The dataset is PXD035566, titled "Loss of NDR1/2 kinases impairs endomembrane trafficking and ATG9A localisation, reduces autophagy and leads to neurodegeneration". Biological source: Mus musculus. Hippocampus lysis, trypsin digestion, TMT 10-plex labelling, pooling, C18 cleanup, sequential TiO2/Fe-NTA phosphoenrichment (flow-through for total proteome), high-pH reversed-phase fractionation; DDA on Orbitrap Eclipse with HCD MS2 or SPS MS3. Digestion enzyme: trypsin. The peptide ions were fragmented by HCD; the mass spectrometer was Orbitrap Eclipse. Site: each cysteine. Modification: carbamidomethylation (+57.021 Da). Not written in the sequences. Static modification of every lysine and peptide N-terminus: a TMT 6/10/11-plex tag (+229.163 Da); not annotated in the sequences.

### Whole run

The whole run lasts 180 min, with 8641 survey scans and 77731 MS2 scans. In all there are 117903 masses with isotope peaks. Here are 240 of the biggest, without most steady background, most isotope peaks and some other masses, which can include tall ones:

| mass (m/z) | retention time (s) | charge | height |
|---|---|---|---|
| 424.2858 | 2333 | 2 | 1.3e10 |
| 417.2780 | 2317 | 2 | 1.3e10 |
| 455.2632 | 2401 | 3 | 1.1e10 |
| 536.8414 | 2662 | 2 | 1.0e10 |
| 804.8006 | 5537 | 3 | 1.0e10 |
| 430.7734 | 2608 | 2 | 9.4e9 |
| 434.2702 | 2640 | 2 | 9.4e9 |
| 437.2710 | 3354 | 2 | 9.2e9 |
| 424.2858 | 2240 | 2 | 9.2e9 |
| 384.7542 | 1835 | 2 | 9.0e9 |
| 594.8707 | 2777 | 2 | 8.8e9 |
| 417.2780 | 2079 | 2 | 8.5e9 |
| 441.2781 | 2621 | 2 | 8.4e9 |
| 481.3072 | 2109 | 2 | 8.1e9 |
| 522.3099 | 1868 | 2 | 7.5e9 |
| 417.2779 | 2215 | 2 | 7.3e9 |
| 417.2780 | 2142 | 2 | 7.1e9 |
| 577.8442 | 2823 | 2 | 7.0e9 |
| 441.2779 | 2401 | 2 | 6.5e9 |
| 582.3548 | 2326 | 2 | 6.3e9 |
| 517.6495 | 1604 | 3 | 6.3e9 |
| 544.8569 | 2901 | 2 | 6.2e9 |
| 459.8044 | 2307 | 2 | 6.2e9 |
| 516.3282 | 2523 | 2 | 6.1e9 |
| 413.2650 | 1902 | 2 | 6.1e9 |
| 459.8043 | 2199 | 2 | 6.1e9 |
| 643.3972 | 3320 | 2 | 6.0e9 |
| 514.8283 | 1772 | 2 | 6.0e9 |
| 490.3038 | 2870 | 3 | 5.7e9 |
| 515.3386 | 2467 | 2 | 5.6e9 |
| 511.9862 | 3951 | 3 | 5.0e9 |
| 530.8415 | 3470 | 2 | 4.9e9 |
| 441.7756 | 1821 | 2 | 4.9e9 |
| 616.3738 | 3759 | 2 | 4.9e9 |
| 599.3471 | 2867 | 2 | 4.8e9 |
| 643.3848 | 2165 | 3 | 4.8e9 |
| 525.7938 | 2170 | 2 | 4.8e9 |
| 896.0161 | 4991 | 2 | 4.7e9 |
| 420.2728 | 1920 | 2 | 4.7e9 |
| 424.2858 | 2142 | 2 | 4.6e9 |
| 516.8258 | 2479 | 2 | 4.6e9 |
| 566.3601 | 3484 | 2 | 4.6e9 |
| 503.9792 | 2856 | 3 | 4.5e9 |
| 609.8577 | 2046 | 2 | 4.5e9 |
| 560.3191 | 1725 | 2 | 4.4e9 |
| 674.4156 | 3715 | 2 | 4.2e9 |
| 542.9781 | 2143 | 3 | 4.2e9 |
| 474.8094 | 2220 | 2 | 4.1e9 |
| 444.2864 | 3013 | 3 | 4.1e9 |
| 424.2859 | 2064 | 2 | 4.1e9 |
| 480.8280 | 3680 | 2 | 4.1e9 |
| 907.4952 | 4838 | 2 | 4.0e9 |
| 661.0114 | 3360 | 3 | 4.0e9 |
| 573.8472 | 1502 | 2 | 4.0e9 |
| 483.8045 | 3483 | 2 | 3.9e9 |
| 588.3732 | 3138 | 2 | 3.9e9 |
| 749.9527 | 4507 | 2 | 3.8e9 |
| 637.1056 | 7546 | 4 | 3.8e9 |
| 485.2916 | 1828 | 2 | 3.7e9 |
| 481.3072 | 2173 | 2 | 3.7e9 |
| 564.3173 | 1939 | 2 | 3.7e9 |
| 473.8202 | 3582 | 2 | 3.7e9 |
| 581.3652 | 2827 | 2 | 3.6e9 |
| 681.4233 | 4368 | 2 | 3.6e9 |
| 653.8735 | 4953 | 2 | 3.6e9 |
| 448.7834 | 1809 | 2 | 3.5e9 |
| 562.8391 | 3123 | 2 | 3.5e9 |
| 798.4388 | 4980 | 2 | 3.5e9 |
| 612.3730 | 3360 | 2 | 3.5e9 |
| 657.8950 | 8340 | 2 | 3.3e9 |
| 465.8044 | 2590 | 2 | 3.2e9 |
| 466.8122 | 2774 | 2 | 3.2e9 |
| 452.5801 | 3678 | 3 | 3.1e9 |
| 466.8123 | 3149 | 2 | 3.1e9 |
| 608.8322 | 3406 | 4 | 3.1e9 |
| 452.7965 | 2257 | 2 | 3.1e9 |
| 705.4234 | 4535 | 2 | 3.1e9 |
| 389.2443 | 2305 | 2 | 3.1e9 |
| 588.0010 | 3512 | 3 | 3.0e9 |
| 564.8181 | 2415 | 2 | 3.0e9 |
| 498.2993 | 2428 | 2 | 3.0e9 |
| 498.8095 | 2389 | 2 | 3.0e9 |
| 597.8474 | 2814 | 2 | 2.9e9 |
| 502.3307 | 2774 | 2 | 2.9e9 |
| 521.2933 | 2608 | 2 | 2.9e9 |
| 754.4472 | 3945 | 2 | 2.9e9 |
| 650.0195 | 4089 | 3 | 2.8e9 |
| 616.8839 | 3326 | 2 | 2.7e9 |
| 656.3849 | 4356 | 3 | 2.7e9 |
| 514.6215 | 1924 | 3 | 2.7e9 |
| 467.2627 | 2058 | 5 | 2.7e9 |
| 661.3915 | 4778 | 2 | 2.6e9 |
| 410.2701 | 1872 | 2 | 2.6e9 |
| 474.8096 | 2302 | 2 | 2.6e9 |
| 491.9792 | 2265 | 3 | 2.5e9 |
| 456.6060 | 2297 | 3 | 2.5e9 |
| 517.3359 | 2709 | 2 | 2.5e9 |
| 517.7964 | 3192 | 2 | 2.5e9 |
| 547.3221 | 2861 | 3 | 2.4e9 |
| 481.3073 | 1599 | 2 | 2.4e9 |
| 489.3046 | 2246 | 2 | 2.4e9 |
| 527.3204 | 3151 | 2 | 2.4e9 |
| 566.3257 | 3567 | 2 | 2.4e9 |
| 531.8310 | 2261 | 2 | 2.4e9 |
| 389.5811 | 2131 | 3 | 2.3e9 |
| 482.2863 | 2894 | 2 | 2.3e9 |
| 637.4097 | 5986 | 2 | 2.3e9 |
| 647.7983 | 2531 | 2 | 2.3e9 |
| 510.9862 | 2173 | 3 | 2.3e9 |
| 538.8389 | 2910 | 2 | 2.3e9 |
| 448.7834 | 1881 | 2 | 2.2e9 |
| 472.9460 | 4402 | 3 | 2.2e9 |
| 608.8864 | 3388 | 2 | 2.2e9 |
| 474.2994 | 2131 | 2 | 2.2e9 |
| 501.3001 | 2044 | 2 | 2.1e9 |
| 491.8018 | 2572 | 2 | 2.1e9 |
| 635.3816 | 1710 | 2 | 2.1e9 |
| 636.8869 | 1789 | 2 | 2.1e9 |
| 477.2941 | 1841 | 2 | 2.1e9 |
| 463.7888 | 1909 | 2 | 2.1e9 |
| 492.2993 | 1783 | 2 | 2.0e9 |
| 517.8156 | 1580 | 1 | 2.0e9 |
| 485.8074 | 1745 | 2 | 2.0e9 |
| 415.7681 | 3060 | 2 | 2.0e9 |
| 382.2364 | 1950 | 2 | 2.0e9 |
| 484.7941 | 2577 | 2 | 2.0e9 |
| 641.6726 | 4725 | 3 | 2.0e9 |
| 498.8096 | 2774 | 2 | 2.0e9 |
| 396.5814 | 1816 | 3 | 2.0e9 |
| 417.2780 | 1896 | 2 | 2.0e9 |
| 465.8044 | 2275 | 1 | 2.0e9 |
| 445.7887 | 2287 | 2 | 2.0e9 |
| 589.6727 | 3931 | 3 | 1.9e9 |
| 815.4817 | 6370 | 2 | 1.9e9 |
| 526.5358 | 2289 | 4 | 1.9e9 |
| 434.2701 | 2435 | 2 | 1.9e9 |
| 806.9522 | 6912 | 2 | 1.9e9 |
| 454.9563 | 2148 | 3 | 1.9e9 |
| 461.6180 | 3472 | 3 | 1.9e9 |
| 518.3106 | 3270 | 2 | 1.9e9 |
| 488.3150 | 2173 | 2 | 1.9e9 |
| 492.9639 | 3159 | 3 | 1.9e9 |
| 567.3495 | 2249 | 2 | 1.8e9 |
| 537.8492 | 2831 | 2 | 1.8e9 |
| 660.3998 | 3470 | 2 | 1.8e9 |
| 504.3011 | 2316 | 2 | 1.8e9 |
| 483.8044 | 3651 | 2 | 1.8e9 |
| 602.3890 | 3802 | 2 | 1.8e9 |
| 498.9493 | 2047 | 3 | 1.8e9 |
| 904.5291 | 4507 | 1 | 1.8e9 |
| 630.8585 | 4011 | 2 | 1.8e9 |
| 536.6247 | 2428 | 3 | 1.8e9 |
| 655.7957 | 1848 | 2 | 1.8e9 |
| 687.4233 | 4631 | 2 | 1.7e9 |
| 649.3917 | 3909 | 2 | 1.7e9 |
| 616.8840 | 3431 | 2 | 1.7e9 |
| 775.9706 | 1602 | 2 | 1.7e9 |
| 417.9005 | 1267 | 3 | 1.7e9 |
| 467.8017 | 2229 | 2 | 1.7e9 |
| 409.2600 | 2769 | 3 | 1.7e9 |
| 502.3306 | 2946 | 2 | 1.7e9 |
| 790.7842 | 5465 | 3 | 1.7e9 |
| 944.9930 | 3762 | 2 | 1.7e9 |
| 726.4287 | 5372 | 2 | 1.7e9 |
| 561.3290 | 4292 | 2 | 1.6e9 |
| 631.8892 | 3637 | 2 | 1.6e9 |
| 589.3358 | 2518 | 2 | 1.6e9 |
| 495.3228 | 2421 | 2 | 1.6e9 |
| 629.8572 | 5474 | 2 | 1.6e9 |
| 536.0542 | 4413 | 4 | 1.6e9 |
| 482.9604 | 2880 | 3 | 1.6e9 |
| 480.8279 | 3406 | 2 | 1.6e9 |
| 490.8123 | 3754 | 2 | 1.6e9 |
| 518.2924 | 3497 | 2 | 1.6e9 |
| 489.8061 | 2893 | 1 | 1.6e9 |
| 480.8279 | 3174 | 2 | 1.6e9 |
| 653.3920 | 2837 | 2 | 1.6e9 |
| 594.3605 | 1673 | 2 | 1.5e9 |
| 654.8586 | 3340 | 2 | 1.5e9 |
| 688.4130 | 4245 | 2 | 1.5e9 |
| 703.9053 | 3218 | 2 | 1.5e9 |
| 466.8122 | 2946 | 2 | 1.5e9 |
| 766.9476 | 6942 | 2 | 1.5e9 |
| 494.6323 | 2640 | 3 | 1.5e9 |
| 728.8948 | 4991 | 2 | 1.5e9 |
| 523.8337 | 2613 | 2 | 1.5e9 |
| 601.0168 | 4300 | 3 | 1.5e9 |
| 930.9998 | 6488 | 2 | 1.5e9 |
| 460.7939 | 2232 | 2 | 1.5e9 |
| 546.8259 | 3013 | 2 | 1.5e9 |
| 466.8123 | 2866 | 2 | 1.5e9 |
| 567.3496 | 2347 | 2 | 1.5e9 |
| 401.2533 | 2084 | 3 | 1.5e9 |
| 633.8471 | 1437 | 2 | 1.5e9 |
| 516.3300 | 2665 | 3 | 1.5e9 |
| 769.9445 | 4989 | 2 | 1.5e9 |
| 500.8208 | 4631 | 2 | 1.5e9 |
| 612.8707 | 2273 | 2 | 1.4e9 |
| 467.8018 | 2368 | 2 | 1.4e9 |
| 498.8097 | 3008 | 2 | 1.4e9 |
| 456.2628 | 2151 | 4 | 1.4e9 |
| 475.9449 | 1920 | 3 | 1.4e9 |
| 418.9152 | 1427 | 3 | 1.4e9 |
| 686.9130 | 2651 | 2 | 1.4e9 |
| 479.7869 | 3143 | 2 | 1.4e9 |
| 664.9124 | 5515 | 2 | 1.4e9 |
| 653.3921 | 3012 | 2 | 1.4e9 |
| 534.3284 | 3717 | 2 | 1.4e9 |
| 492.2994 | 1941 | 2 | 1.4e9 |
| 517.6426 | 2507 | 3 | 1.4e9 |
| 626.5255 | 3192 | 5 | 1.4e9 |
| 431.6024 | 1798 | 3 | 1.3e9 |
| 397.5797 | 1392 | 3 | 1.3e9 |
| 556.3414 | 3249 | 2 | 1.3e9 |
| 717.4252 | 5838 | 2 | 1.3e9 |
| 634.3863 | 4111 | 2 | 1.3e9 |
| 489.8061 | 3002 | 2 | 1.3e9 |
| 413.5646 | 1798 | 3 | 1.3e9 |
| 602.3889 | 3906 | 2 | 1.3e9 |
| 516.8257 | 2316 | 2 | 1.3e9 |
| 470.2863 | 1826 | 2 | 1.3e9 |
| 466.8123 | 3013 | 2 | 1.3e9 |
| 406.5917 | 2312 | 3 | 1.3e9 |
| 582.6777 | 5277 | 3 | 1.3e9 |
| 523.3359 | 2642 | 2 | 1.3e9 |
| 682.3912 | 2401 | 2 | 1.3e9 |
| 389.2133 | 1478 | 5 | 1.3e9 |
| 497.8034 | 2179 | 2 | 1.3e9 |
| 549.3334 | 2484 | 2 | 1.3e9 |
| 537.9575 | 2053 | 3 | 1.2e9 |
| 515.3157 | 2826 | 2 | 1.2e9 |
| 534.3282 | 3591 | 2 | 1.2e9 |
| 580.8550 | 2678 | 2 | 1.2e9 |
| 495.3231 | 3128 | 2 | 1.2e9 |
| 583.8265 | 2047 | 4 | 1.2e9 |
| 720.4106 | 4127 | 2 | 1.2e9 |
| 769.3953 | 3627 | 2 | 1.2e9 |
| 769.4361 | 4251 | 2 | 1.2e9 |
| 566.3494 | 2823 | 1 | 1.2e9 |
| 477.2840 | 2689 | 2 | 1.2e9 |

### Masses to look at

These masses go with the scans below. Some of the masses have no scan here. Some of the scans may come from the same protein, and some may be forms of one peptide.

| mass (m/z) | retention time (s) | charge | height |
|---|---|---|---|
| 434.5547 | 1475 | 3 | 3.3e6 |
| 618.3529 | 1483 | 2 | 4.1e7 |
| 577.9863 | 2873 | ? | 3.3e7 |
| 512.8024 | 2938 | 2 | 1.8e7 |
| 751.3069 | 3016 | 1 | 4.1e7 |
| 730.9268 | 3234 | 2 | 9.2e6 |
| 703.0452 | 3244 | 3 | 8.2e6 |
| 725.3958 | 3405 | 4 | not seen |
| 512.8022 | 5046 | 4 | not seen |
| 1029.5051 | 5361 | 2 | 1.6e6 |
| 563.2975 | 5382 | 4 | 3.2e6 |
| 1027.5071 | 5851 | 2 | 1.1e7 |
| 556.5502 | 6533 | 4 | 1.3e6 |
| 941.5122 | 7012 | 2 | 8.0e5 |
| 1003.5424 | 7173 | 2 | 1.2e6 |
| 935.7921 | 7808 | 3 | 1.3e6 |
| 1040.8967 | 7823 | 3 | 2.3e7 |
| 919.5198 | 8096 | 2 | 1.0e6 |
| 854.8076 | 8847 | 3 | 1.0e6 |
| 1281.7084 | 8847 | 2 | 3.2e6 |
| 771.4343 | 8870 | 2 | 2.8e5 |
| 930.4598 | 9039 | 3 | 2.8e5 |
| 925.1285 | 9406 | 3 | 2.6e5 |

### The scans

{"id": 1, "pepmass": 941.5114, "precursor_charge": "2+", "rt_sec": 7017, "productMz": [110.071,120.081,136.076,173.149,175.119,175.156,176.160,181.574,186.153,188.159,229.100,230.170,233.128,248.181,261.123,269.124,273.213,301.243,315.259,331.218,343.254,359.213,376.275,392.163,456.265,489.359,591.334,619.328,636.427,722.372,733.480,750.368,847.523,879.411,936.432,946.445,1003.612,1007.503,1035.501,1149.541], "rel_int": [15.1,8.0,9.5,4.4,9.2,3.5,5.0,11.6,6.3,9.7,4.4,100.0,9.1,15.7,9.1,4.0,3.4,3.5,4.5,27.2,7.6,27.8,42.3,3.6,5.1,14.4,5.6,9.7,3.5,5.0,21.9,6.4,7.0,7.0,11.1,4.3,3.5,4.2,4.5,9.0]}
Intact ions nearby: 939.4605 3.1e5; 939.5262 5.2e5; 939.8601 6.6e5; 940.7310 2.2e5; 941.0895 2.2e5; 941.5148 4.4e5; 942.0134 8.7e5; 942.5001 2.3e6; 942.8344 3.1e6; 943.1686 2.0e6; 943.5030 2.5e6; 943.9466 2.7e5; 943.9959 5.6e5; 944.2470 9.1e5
Fragment assignments:
immonium F	120.081
immonium Y	136.076
cleaved tag	230.170
int PY-CO	233.128
int PY	261.123
a1	331.218
b1	359.213
y1	376.275
int PYM	392.163
b2	456.265
y2	489.359
a3	591.334
b3	619.328
y3	636.427
a4	722.372
y4	733.480
b4	750.368
y5	847.523
b5	879.411
b6	936.432
y7	1003.612
a7	1007.503
b7	1035.501
b8	1149.541
Potential peptides:
- EPYMEGVNPFIK (99%)
Source protein: Ras GTPase-activating protein 1 (Rasa1, E9PYG6)

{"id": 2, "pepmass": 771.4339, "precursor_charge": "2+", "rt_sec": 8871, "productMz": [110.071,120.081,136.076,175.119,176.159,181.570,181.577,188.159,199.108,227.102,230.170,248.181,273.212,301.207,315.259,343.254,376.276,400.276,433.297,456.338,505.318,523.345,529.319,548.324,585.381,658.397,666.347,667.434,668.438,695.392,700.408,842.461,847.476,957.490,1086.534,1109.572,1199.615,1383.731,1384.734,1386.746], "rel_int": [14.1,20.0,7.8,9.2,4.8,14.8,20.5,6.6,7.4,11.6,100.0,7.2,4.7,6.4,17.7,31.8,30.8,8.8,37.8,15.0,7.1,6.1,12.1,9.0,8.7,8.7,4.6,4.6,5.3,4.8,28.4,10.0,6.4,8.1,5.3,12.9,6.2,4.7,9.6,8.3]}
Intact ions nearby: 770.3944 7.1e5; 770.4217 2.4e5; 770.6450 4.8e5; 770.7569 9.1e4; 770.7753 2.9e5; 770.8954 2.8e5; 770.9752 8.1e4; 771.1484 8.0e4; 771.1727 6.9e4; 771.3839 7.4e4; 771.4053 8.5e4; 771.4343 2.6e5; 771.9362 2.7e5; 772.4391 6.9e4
Fragment assignments: none
Potential peptides: no confident match

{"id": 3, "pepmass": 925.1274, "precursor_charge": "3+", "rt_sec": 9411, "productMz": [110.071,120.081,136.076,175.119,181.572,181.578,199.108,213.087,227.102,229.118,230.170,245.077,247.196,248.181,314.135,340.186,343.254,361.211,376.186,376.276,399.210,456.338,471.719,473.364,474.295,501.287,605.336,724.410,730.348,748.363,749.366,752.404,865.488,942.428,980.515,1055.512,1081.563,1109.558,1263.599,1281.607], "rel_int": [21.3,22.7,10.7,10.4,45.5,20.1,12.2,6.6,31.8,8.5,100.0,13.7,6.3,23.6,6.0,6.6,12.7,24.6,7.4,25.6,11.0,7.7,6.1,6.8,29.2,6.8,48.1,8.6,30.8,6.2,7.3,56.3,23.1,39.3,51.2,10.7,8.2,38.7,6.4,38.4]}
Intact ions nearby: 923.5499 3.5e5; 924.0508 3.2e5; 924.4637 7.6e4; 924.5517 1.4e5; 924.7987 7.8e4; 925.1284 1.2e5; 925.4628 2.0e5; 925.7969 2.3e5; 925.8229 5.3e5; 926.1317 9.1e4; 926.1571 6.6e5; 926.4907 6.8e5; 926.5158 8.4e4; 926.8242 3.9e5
Fragment assignments:
immonium H	110.071
immonium F	120.081
y1	175.119
int PE-CO	199.108
int PD	213.087
int PE	227.102
int LD	229.118
cleaved tag	230.170
int DE	245.077
int PDT	314.135
int PEL	340.186
b1	361.211
int FLD	376.186
y3	399.210
y8^2+	471.719
b2	474.295
b3	605.336
a4	724.410
y6	730.348
b4	752.404
b5	865.488
y8	942.428
b6	980.515
y9	1055.512
a7	1081.563
b7	1109.558
y11-H2O	1263.599
y11	1281.607
Potential peptides:
- MIMFLDELGNVPELPDTTEHSR (99%)
Source protein: Ras GTPase-activating protein 1 (Rasa1, E9PYG6)

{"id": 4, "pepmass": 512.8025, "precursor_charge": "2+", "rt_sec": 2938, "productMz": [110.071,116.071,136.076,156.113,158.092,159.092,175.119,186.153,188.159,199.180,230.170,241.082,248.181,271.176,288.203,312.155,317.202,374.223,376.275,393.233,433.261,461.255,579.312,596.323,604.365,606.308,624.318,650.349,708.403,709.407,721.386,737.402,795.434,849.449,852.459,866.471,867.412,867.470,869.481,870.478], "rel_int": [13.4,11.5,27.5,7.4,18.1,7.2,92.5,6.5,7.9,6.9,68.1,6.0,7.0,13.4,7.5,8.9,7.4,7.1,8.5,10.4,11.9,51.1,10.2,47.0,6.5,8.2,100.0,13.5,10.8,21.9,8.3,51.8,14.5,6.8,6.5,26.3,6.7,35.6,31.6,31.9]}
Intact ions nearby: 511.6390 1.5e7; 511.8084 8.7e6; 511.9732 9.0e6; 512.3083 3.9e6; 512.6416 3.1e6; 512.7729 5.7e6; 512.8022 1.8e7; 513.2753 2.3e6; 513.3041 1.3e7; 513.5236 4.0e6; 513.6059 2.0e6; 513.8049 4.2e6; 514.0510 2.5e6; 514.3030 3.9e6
Fragment assignments:
immonium Y	136.076
y1-NH3	158.092
y1	175.119
cleaved tag	230.170
y2-NH3	271.176
y2	288.203
b1	317.202
b2	374.223
a3	433.261
b3	461.255
a4	596.323
b4-H2O	606.308
b4	624.318
y6	708.403
a5	709.407
b5	737.402
Potential peptides:
- SGSYLIR (99%)
Source protein: Ras GTPase-activating protein 1 (Rasa1, E9PYG6)

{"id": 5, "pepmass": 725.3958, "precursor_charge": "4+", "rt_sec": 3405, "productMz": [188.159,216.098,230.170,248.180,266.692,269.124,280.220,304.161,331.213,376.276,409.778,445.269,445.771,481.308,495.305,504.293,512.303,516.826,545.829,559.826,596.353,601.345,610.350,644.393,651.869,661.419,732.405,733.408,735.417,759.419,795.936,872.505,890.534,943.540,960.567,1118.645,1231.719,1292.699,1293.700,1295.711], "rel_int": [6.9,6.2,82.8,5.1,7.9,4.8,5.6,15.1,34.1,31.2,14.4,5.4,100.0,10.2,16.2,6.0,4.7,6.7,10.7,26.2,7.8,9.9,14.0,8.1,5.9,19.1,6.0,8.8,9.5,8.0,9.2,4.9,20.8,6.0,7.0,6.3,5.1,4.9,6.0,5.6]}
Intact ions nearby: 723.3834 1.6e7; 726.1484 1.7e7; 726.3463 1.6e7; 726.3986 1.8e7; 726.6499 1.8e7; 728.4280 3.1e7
Fragment assignments: none
Potential peptides: no peptide assigned

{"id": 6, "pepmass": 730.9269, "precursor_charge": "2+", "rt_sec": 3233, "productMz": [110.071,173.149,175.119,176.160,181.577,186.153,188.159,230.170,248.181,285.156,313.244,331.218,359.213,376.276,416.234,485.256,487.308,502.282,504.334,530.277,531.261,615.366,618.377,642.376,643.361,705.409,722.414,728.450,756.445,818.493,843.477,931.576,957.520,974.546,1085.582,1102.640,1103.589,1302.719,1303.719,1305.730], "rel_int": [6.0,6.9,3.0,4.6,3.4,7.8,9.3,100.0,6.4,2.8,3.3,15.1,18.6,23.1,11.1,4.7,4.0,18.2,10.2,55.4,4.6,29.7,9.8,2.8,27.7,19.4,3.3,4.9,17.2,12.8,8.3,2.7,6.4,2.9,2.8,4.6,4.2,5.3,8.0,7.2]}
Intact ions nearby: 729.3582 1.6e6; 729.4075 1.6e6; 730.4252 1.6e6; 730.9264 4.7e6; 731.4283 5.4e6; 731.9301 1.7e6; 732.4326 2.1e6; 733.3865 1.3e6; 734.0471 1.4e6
Fragment assignments:
cleaved tag	230.170
int GNI	285.156
a1	331.218
b1	359.213
y1	376.276
b2	416.234
y2-NH3	487.308
a3	502.282
y2	504.334
b3	530.277
a4	615.366
y3	618.377
b4	643.361
y4	705.409
precursor-NH3^2+	722.414
a5	728.450
b5	756.445
y5	818.493
b6	843.477
y6	931.576
b7	957.520
b8	1085.582
y8	1102.640
Potential peptides:
- EGNILSNQK (99%)
Source protein: DNA fragmentation factor subunit alpha (Dffa, O54786)

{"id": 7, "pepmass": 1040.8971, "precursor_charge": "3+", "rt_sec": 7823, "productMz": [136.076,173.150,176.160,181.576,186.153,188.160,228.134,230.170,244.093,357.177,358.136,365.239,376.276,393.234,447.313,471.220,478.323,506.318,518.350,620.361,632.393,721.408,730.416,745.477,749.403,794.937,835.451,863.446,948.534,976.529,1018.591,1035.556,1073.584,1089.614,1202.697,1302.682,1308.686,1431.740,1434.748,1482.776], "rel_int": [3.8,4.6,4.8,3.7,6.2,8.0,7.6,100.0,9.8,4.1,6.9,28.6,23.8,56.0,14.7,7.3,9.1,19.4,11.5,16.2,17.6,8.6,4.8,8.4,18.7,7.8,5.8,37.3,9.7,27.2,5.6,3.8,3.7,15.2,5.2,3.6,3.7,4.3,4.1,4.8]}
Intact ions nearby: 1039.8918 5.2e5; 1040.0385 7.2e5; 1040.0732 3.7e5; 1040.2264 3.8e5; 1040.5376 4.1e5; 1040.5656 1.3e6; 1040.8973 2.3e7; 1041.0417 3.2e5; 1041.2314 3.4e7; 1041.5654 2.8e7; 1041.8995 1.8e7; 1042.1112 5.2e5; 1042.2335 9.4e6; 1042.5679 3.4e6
Fragment assignments:
immonium Y	136.076
int IN	228.134
cleaved tag	230.170
int NE	244.093
int INE	357.177
int NEN	358.136
a1	365.239
y1	376.276
b1	393.234
y2	447.313
int INEN	471.220
a2	478.323
b2	506.318
y3	518.350
b3	620.361
y4	632.393
y11-H2O^2+	721.408
y11^2+	730.416
y5	745.477
b4	749.403
y12^2+	794.937
a5	835.451
b5	863.446
a6	948.534
b6	976.529
y7	1018.591
b7	1089.614
b8	1202.697
Potential peptides:
- YINENLIINTDELGRDCLINAAK (99%)
Source protein: T-complex protein 1 subunit alpha (Tcp1, P11983)

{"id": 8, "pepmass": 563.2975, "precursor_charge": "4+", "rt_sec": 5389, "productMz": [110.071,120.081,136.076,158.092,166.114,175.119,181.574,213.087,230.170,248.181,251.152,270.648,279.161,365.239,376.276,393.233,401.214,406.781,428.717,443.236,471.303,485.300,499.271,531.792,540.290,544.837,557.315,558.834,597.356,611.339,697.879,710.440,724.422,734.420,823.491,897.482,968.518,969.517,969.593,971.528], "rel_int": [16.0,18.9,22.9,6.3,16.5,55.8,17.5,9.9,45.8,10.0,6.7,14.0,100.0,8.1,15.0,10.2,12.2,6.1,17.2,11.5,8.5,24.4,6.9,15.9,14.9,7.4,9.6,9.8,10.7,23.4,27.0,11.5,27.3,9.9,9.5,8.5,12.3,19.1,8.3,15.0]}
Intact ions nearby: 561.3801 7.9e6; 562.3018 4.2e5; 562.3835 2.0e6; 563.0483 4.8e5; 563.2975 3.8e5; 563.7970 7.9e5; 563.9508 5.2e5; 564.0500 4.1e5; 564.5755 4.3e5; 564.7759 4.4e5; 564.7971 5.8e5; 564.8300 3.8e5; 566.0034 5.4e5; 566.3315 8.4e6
Fragment assignments:
immonium F	120.081
immonium Y	136.076
y1-NH3	158.092
y2^2+	166.114
y1	175.119
int PD	213.087
cleaved tag	230.170
b2^2+	251.152
y4-NH3^2+	270.648
y4^2+	279.161
y7^2+	428.717
y3-NH3	443.236
b6^2+	485.300
y4-NH3	540.290
y4	557.315
b7^2+	558.834
b3-NH3	597.356
b9^2+	697.879
b4-NH3	710.440
b6	969.593
Potential peptides:
- DRLLIEFYDSPDPERR (90%)
Source protein: 1-acyl-sn-glycerol-3-phosphate acyltransferase epsilon (Agpat5, Q9D1E8)

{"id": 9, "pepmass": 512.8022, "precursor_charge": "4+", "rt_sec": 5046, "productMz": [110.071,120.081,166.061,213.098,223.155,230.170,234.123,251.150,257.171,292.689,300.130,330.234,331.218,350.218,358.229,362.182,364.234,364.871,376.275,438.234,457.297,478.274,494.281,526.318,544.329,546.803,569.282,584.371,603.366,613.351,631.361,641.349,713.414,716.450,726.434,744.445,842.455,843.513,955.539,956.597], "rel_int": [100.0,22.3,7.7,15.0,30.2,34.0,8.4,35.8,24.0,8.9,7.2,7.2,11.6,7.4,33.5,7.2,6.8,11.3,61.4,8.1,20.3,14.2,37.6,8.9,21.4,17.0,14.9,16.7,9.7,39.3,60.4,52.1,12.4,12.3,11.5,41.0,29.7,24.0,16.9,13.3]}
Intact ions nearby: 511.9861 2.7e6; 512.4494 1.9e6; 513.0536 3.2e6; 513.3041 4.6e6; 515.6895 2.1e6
Fragment assignments:
immonium H	110.071
int LH-CO	223.155
cleaved tag	230.170
int LH	251.150
y2^2+	257.171
y3^2+	292.689
a1	330.234
int VLH	350.218
b1	358.229
int LHI	364.234
y7^3+	364.871
y1	376.275
b2	457.297
y6^2+	478.274
b3-H2O	526.318
b3	544.329
y7^2+	546.803
y3	584.371
a4	603.366
b4-H2O	613.351
b4	631.361
y4	713.414
a5	716.450
b5-H2O	726.434
b5	744.445
y5	842.455
b6	843.513
y6	955.539
b7	956.597
Potential peptides:
- QVSSLVLHIEEAHK (99%)
Source protein: Ras GTPase-activating protein 1 (Rasa1, E9PYG6)

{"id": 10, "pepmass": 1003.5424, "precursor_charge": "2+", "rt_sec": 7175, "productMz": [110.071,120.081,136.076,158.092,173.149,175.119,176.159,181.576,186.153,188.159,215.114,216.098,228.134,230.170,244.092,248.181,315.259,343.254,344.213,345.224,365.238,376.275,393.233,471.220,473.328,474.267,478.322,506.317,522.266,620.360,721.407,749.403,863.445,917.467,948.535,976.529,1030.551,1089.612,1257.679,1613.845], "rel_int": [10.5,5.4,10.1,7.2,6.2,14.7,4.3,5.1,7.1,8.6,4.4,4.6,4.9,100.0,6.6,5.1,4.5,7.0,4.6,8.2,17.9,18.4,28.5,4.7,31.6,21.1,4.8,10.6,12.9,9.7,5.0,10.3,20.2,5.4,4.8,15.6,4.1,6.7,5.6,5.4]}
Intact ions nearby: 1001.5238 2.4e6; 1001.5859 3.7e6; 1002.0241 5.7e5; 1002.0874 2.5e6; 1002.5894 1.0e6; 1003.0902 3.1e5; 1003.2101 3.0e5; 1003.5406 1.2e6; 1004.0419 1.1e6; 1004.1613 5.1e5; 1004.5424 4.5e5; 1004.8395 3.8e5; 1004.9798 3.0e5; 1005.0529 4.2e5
Relative to scan 7, this peptide measures about 1114.60 Da lighter. Recurring here: that scan's b1, b2, b3, b4, b5, b6 and b7.
Fragment assignments:
immonium Y	136.076
y1-NH3	158.092
y1	175.119
y2-NH3	215.114
int NT	216.098
int IN	228.134
cleaved tag	230.170
int NE	244.092
y3	345.224
a1	365.238
b1	393.233
int INEN	471.220
y4	474.267
a2	478.322
b2	506.317
b3	620.360
a4	721.407
b4	749.403
b5	863.445
y8	917.467
a6	948.535
b6	976.529
y9	1030.551
b7	1089.612
y11	1257.679
y14	1613.845
Potential peptides:
- YINENLIINTDELGR (99%)
Source protein: T-complex protein 1 subunit alpha (Tcp1, P11983)

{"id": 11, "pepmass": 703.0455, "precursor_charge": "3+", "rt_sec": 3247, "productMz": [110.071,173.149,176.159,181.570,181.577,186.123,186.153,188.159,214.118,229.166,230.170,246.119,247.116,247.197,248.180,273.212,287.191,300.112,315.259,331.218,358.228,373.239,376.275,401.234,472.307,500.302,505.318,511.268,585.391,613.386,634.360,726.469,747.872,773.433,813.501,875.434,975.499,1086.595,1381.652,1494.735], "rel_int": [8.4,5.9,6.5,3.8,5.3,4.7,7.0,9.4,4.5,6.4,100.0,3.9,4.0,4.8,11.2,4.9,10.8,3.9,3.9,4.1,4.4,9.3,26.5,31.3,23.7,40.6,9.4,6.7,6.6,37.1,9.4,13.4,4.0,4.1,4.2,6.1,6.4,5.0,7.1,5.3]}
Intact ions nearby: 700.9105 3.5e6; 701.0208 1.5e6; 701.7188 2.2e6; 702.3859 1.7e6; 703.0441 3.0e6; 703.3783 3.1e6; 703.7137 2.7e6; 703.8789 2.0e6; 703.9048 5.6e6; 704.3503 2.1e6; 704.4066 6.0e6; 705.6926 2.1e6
Fragment assignments:
int NV-CO	186.123
int NV	214.118
cleaved tag	230.170
b1	287.191
a2	373.239
y1	376.275
b2	401.234
a3	472.307
b3	500.302
y2	505.318
y6^2+	511.268
a4	585.391
b4	613.386
y3	634.360
b5	726.469
y11^2+	747.872
y4-NH3	773.433
b6	813.501
b9	1086.595
y10	1381.652
y11	1494.735
Potential peptides:
- GNVLLSSGEACREEK (99%)
Source protein: N-alpha-acetyltransferase 10 (Naa10, Q9QY36)

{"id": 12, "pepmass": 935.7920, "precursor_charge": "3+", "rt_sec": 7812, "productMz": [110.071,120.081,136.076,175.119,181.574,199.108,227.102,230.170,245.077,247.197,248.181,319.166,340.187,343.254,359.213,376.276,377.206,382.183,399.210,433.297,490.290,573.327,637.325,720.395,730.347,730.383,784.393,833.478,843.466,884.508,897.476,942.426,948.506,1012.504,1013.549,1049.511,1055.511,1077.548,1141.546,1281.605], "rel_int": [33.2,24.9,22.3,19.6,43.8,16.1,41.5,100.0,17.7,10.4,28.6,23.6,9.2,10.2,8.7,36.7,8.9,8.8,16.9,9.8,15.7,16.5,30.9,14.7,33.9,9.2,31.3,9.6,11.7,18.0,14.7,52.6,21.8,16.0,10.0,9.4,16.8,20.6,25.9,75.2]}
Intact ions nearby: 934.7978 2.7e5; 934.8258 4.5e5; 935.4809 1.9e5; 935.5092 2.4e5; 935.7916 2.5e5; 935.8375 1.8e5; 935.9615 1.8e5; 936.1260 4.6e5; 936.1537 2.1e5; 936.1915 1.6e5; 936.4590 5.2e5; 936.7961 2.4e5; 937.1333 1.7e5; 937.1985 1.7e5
Compared with scan 3, this peptide measures about 31.99 Da heavier. Recurring here: scan 3's y1, y3, y6, y8, y9 and y11. Shifted by that mass: scan 3's b3 to 637.325, b4 to 784.393, b5 to 897.476, b6 to 1012.504, b7 to 1141.546.
Fragment assignments:
immonium H	110.071
immonium F	120.081
y1	175.119
int PE-CO	199.108
int PE	227.102
cleaved tag	230.170
int DE	245.077
int PEL	340.187
b1	377.206
y3-NH3	382.183
y3	399.210
b2	490.290
b3-CH4SO	573.327
b3	637.325
b4-CH4SO	720.395
y6	730.347
b4	784.393
b5-CH4SO	833.478
b5	897.476
y8	942.426
b6-CH4SO	948.506
b6	1012.504
y9	1055.511
b7-CH4SO	1077.548
b7	1141.546
y11	1281.605
Potential peptides:
- M[+15.9949]IM[+15.9949]FLDELGNVPELPDTTEHSR (99%)
Source protein: Ras GTPase-activating protein 1 (Rasa1, E9PYG6)

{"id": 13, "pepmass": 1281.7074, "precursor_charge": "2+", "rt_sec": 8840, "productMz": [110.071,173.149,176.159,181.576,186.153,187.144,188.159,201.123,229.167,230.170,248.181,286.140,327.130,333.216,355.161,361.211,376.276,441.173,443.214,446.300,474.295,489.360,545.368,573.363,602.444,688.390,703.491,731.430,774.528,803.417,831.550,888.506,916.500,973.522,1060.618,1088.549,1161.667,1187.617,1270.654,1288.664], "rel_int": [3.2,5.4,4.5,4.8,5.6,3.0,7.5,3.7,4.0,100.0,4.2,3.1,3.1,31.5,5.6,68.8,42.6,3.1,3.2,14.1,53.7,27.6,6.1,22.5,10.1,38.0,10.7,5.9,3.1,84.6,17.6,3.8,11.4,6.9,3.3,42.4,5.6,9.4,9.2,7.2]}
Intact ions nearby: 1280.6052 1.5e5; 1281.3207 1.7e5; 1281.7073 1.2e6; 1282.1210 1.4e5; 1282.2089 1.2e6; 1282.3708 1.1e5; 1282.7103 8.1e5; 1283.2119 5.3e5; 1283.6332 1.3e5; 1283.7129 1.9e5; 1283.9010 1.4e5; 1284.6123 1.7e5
Fragment assignments:
int VT	201.123
cleaved tag	230.170
int DIG	286.140
a1	333.216
b1	361.211
y1	376.276
int LVDD	443.214
a2	446.300
b2	474.295
y2	489.360
a3	545.368
b3	573.363
y3	602.444
b4	688.390
y4	703.491
y5	774.528
b5	803.417
y6	831.550
a6	888.506
b6	916.500
b7	973.522
y8	1060.618
b8	1088.549
y9	1161.667
b9	1187.617
b10-H2O	1270.654
b10	1288.664
Potential peptides:
- MLVDDIGDVTITNDGATILK (99%)
Source protein: T-complex protein 1 subunit alpha (Tcp1, P11983)

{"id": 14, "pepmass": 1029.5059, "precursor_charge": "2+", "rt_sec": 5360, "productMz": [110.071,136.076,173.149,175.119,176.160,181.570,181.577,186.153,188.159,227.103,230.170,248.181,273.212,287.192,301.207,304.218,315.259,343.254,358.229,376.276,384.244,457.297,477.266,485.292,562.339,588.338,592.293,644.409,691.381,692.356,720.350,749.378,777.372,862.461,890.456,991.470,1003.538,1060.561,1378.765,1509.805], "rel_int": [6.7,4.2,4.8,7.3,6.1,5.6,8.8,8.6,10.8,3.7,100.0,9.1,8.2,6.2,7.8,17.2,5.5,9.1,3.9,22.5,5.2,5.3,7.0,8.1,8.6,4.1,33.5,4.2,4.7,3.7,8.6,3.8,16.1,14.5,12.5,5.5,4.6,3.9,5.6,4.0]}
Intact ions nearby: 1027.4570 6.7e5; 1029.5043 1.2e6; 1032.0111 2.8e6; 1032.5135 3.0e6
Fragment assignments:
cleaved tag	230.170
b1	287.192
y1	376.276
b2	477.266
y3	562.339
b3	592.293
y4	691.381
a4	692.356
b4	720.350
a5	749.378
b5	777.372
a6	862.461
b6	890.456
y7-CH4SO	991.470
b7	1003.538
b8	1060.561
Potential peptides:
- GW[+3.9949]DQGLLGM[+15.9949]CEGEK (90%)
Source protein: Peptidyl-prolyl cis-trans isomerase FKBP2 (Fkbp2, P45878)

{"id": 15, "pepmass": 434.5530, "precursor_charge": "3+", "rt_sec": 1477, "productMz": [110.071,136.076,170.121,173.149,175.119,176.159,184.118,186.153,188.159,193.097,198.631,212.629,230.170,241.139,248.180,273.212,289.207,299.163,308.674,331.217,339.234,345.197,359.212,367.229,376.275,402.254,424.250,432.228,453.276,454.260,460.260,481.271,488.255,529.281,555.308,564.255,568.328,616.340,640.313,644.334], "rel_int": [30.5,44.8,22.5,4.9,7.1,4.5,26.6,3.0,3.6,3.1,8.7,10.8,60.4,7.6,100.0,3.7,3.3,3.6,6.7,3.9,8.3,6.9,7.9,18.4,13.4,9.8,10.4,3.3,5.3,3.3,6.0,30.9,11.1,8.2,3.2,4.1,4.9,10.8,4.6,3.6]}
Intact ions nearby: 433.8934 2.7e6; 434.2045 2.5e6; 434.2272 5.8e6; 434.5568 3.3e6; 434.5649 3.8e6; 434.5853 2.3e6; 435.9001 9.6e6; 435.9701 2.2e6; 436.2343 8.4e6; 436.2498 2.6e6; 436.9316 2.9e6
Fragment assignments:
immonium H	110.071
y1	175.119
cleaved tag	230.170
a1	331.217
b1	359.212
a2	460.260
b2	488.255
y4	564.255
Potential peptides:
- EEHLCTQR (35%)
Source protein: Tropomyosin 3, related sequence 7 (Tpm3-rs7, D3Z2H9), if the peptide is right

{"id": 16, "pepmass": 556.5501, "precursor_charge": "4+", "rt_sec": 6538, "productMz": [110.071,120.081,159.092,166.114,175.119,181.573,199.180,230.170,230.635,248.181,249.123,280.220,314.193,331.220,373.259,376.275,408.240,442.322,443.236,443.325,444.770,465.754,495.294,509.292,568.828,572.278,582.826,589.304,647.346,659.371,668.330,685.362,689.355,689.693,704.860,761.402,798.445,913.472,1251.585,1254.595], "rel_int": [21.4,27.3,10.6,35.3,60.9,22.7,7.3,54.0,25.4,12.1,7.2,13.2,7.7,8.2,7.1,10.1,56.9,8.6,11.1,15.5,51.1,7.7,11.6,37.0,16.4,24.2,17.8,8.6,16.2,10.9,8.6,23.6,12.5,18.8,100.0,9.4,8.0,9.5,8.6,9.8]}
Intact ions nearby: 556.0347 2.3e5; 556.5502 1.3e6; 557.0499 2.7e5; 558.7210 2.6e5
Fragment assignments:
immonium F	120.081
immonium W	159.092
y2^2+	166.114
y1	175.119
cleaved tag	230.170
y3^2+	230.635
y2-NH3	314.193
y2	331.220
y6^2+	408.240
y3-NH3	443.236
b3^2+	444.770
y7^2+	465.754
b4^2+	509.292
y4-NH3	572.278
b5^2+	582.826
y4	589.304
b6^2+	647.346
y10^2+	668.330
y5-NH3	685.362
b7^2+	704.860
b8^2+	761.402
y6-NH3	798.445
y7-NH3	913.472
Potential peptides:
- KWDEFEDLLEERR (99%)
Source protein: Dihydroxyacetone phosphate acyltransferase (Gnpat, P98192)

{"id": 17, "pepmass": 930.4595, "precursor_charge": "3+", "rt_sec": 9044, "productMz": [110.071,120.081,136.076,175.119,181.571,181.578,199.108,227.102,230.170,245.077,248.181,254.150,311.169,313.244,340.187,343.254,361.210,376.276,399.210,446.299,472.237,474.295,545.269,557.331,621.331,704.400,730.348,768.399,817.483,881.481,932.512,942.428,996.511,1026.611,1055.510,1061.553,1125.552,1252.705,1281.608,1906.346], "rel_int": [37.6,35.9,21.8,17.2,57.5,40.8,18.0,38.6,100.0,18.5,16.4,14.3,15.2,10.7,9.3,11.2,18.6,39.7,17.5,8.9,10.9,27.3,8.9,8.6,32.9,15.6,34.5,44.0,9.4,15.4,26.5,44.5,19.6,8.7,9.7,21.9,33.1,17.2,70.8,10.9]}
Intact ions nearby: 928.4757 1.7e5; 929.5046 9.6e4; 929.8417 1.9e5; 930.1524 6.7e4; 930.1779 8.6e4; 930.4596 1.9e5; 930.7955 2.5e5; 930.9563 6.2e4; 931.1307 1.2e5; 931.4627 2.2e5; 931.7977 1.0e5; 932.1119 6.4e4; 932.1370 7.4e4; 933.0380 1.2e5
Compared with scan 12, the neutral mass is about 16.00 Da lighter. Shared peaks include scan 12's y1, y3, y6, y8, y9 and y11. Moved by the same mass: that scan's b1 to 361.210, b2 to 474.295, b3 to 621.331, b4 to 768.399, b5 to 881.481.
Fragment assignments:
immonium H	110.071
immonium F	120.081
y1	175.119
int PE-CO	199.108
int PE	227.102
cleaved tag	230.170
int DE	245.077
int NVP	311.169
int PEL	340.187
b1	361.210
y3	399.210
a2	446.299
b2	474.295
b3-CH4SO	557.331
b3	621.331
b4-CH4SO	704.400
y6	730.348
b4	768.399
b5-CH4SO	817.483
b5	881.481
b6-CH4SO	932.512
y8	942.428
b6	996.511
y9	1055.510
b7-CH4SO	1061.553
b7	1125.552
y11	1281.608
Potential peptides:
- MIM[+15.9949]FLDELGNVPELPDTTEHSR (99%)
Source protein: Ras GTPase-activating protein 1 (Rasa1, E9PYG6)

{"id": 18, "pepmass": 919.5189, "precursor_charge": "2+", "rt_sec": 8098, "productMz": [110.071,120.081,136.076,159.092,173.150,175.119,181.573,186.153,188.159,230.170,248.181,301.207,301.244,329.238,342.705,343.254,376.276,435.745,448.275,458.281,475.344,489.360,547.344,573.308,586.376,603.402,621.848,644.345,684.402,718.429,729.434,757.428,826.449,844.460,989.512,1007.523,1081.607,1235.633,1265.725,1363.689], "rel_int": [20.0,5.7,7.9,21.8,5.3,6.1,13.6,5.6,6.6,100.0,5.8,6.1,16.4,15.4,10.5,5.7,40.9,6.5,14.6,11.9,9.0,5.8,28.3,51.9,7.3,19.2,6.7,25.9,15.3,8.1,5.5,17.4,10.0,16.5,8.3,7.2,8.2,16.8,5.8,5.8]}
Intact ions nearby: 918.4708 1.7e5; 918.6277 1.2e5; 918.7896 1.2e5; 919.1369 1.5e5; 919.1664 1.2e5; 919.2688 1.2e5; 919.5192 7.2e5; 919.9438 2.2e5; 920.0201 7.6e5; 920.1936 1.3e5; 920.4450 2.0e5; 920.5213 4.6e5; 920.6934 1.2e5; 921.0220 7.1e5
Fragment assignments:
immonium Y	136.076
cleaved tag	230.170
a1	301.244
b1	329.238
y1	376.276
b2	458.281
y2	475.344
b3	573.308
y3-NH3	586.376
y3	603.402
b4	644.345
y4	718.429
a5	729.434
b5	757.428
b6-H2O	826.449
b6	844.460
b7-H2O	989.512
b7	1007.523
y7	1081.607
b9	1235.633
y9	1265.725
b10	1363.689
Potential peptides:
- VEDALSYLDQVK (99%)
Source protein: Paired amphipathic helix protein Sin3a (Sin3a, Q60520)

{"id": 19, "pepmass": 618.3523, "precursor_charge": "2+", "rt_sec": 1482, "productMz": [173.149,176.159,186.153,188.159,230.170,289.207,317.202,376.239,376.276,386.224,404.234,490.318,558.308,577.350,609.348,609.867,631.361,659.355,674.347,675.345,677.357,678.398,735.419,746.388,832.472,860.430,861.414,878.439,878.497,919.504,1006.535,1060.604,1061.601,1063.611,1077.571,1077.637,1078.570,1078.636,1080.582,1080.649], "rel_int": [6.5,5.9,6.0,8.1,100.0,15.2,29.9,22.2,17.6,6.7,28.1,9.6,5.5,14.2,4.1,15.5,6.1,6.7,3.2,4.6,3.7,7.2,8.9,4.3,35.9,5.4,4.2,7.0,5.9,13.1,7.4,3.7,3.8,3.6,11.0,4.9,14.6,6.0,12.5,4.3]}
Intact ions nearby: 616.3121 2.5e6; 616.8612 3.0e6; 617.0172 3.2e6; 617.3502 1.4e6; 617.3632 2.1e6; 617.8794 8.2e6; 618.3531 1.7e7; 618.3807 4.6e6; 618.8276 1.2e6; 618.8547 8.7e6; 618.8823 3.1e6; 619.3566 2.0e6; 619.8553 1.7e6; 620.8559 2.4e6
Fragment assignments:
cleaved tag	230.170
a1	289.207
b1	317.202
a2	376.239
y1	376.276
b2-H2O	386.224
b2	404.234
y2	490.318
b4	558.308
y3	577.350
precursor-H2O^2+	609.348
a5	631.361
b5	659.355
y4	678.398
y5	735.419
b6	746.388
y6	832.472
b7	860.430
y7	919.504
Potential peptides:
- SSPGTSNK (99%)
Source protein: Ras GTPase-activating protein 1 (Rasa1, E9PYG6)

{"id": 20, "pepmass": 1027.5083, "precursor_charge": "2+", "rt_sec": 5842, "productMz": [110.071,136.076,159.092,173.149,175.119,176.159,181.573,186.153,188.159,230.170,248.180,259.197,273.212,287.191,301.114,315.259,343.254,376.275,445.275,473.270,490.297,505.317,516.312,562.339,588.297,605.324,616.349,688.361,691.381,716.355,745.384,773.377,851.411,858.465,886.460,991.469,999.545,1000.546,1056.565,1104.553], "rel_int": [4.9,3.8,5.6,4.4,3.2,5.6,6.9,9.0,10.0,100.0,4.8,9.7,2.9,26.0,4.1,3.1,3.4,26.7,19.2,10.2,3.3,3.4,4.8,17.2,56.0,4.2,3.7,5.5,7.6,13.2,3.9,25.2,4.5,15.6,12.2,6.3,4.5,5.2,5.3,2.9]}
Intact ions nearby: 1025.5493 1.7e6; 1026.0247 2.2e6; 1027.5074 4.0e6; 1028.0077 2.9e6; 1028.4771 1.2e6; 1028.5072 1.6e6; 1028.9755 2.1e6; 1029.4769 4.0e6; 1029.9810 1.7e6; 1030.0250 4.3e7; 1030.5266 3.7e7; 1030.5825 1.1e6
Relative to scan 14, the neutral mass is about 4.00 Da lighter. The peaks in common include that scan's b1, y1, y3 and y4. Moved by the same mass: scan 14's b2 to 473.270, b3 to 588.297, b4 to 716.355, b5 to 773.377, b6 to 886.460.
Fragment assignments:
immonium W	159.092
cleaved tag	230.170
a1	259.197
b1	287.191
int DQG	301.114
y1	376.275
a2	445.275
b2	473.270
y2	505.317
y3	562.339
b3	588.297
a4	688.361
y4	691.381
b4	716.355
a5	745.384
b5	773.377
y5	851.411
a6	858.465
b6	886.460
y7-CH4SO	991.469
b7	999.545
b7 M+1	1000.546
b8	1056.565
y8-CH4SO	1104.553
Potential peptides:
- GWDQGLLGM[+15.9949]CEGEK (99%)
Source protein: Peptidyl-prolyl cis-trans isomerase FKBP2 (Fkbp2, P45878)

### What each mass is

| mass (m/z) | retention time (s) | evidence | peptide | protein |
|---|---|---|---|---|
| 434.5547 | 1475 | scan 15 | EEHLCTQR (only a guess) | Tpm3-rs7, if the peptide is right |
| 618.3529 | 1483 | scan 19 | SSPGTSNK | Rasa1 |
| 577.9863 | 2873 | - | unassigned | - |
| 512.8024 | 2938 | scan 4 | SGSYLIR | Rasa1 |
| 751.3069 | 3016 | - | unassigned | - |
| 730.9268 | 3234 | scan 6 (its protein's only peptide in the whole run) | EGNILSNQK | Dffa (rests on one peptide) |
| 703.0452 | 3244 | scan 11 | GNVLLSSGEACREEK | Naa10 |
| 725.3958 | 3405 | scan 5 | unassigned | - |
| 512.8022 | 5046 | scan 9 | QVSSLVLHIEEAHK | Rasa1 |
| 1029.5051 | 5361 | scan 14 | GW[+3.9949]DQGLLGM[+15.9949]CEGEK | Fkbp2 |
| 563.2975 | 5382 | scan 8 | DRLLIEFYDSPDPERR | Agpat5 |
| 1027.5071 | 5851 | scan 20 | GWDQGLLGM[+15.9949]CEGEK | Fkbp2 |
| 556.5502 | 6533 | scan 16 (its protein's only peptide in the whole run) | KWDEFEDLLEERR | Gnpat (rests on one peptide) |
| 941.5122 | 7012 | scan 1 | EPYMEGVNPFIK | Rasa1 |
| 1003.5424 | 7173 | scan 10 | YINENLIINTDELGR | Tcp1 |
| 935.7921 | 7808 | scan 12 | M[+15.9949]IM[+15.9949]FLDELGNVPELPDTTEHSR | Rasa1 |
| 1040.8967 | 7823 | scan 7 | YINENLIINTDELGRDCLINAAK | Tcp1 |
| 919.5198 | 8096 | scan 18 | VEDALSYLDQVK | Sin3a |
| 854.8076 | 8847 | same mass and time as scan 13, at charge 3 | MLVDDIGDVTITNDGATILK | Tcp1 |
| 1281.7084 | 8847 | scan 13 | MLVDDIGDVTITNDGATILK | Tcp1 |
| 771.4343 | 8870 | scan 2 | unassigned | - |
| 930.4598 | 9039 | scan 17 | MIM[+15.9949]FLDELGNVPELPDTTEHSR | Rasa1 |
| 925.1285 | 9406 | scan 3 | MIMFLDELGNVPELPDTTEHSR | Rasa1 |

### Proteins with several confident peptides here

- Scans 1, 3, 4, 9, 12, 17 and 19: 5 peptides of Ras GTPase-activating protein 1 (Rasa1, E9PYG6). These scans cover residues 192-198, 572-579, 583-596, 941-952 and 958-979 of its 1038 residues.
- Scans 7, 10 and 13: 3 peptides of T-complex protein 1 subunit alpha (Tcp1, P11983). These scans cover residues 44-63 and 131-153 of its 556 residues.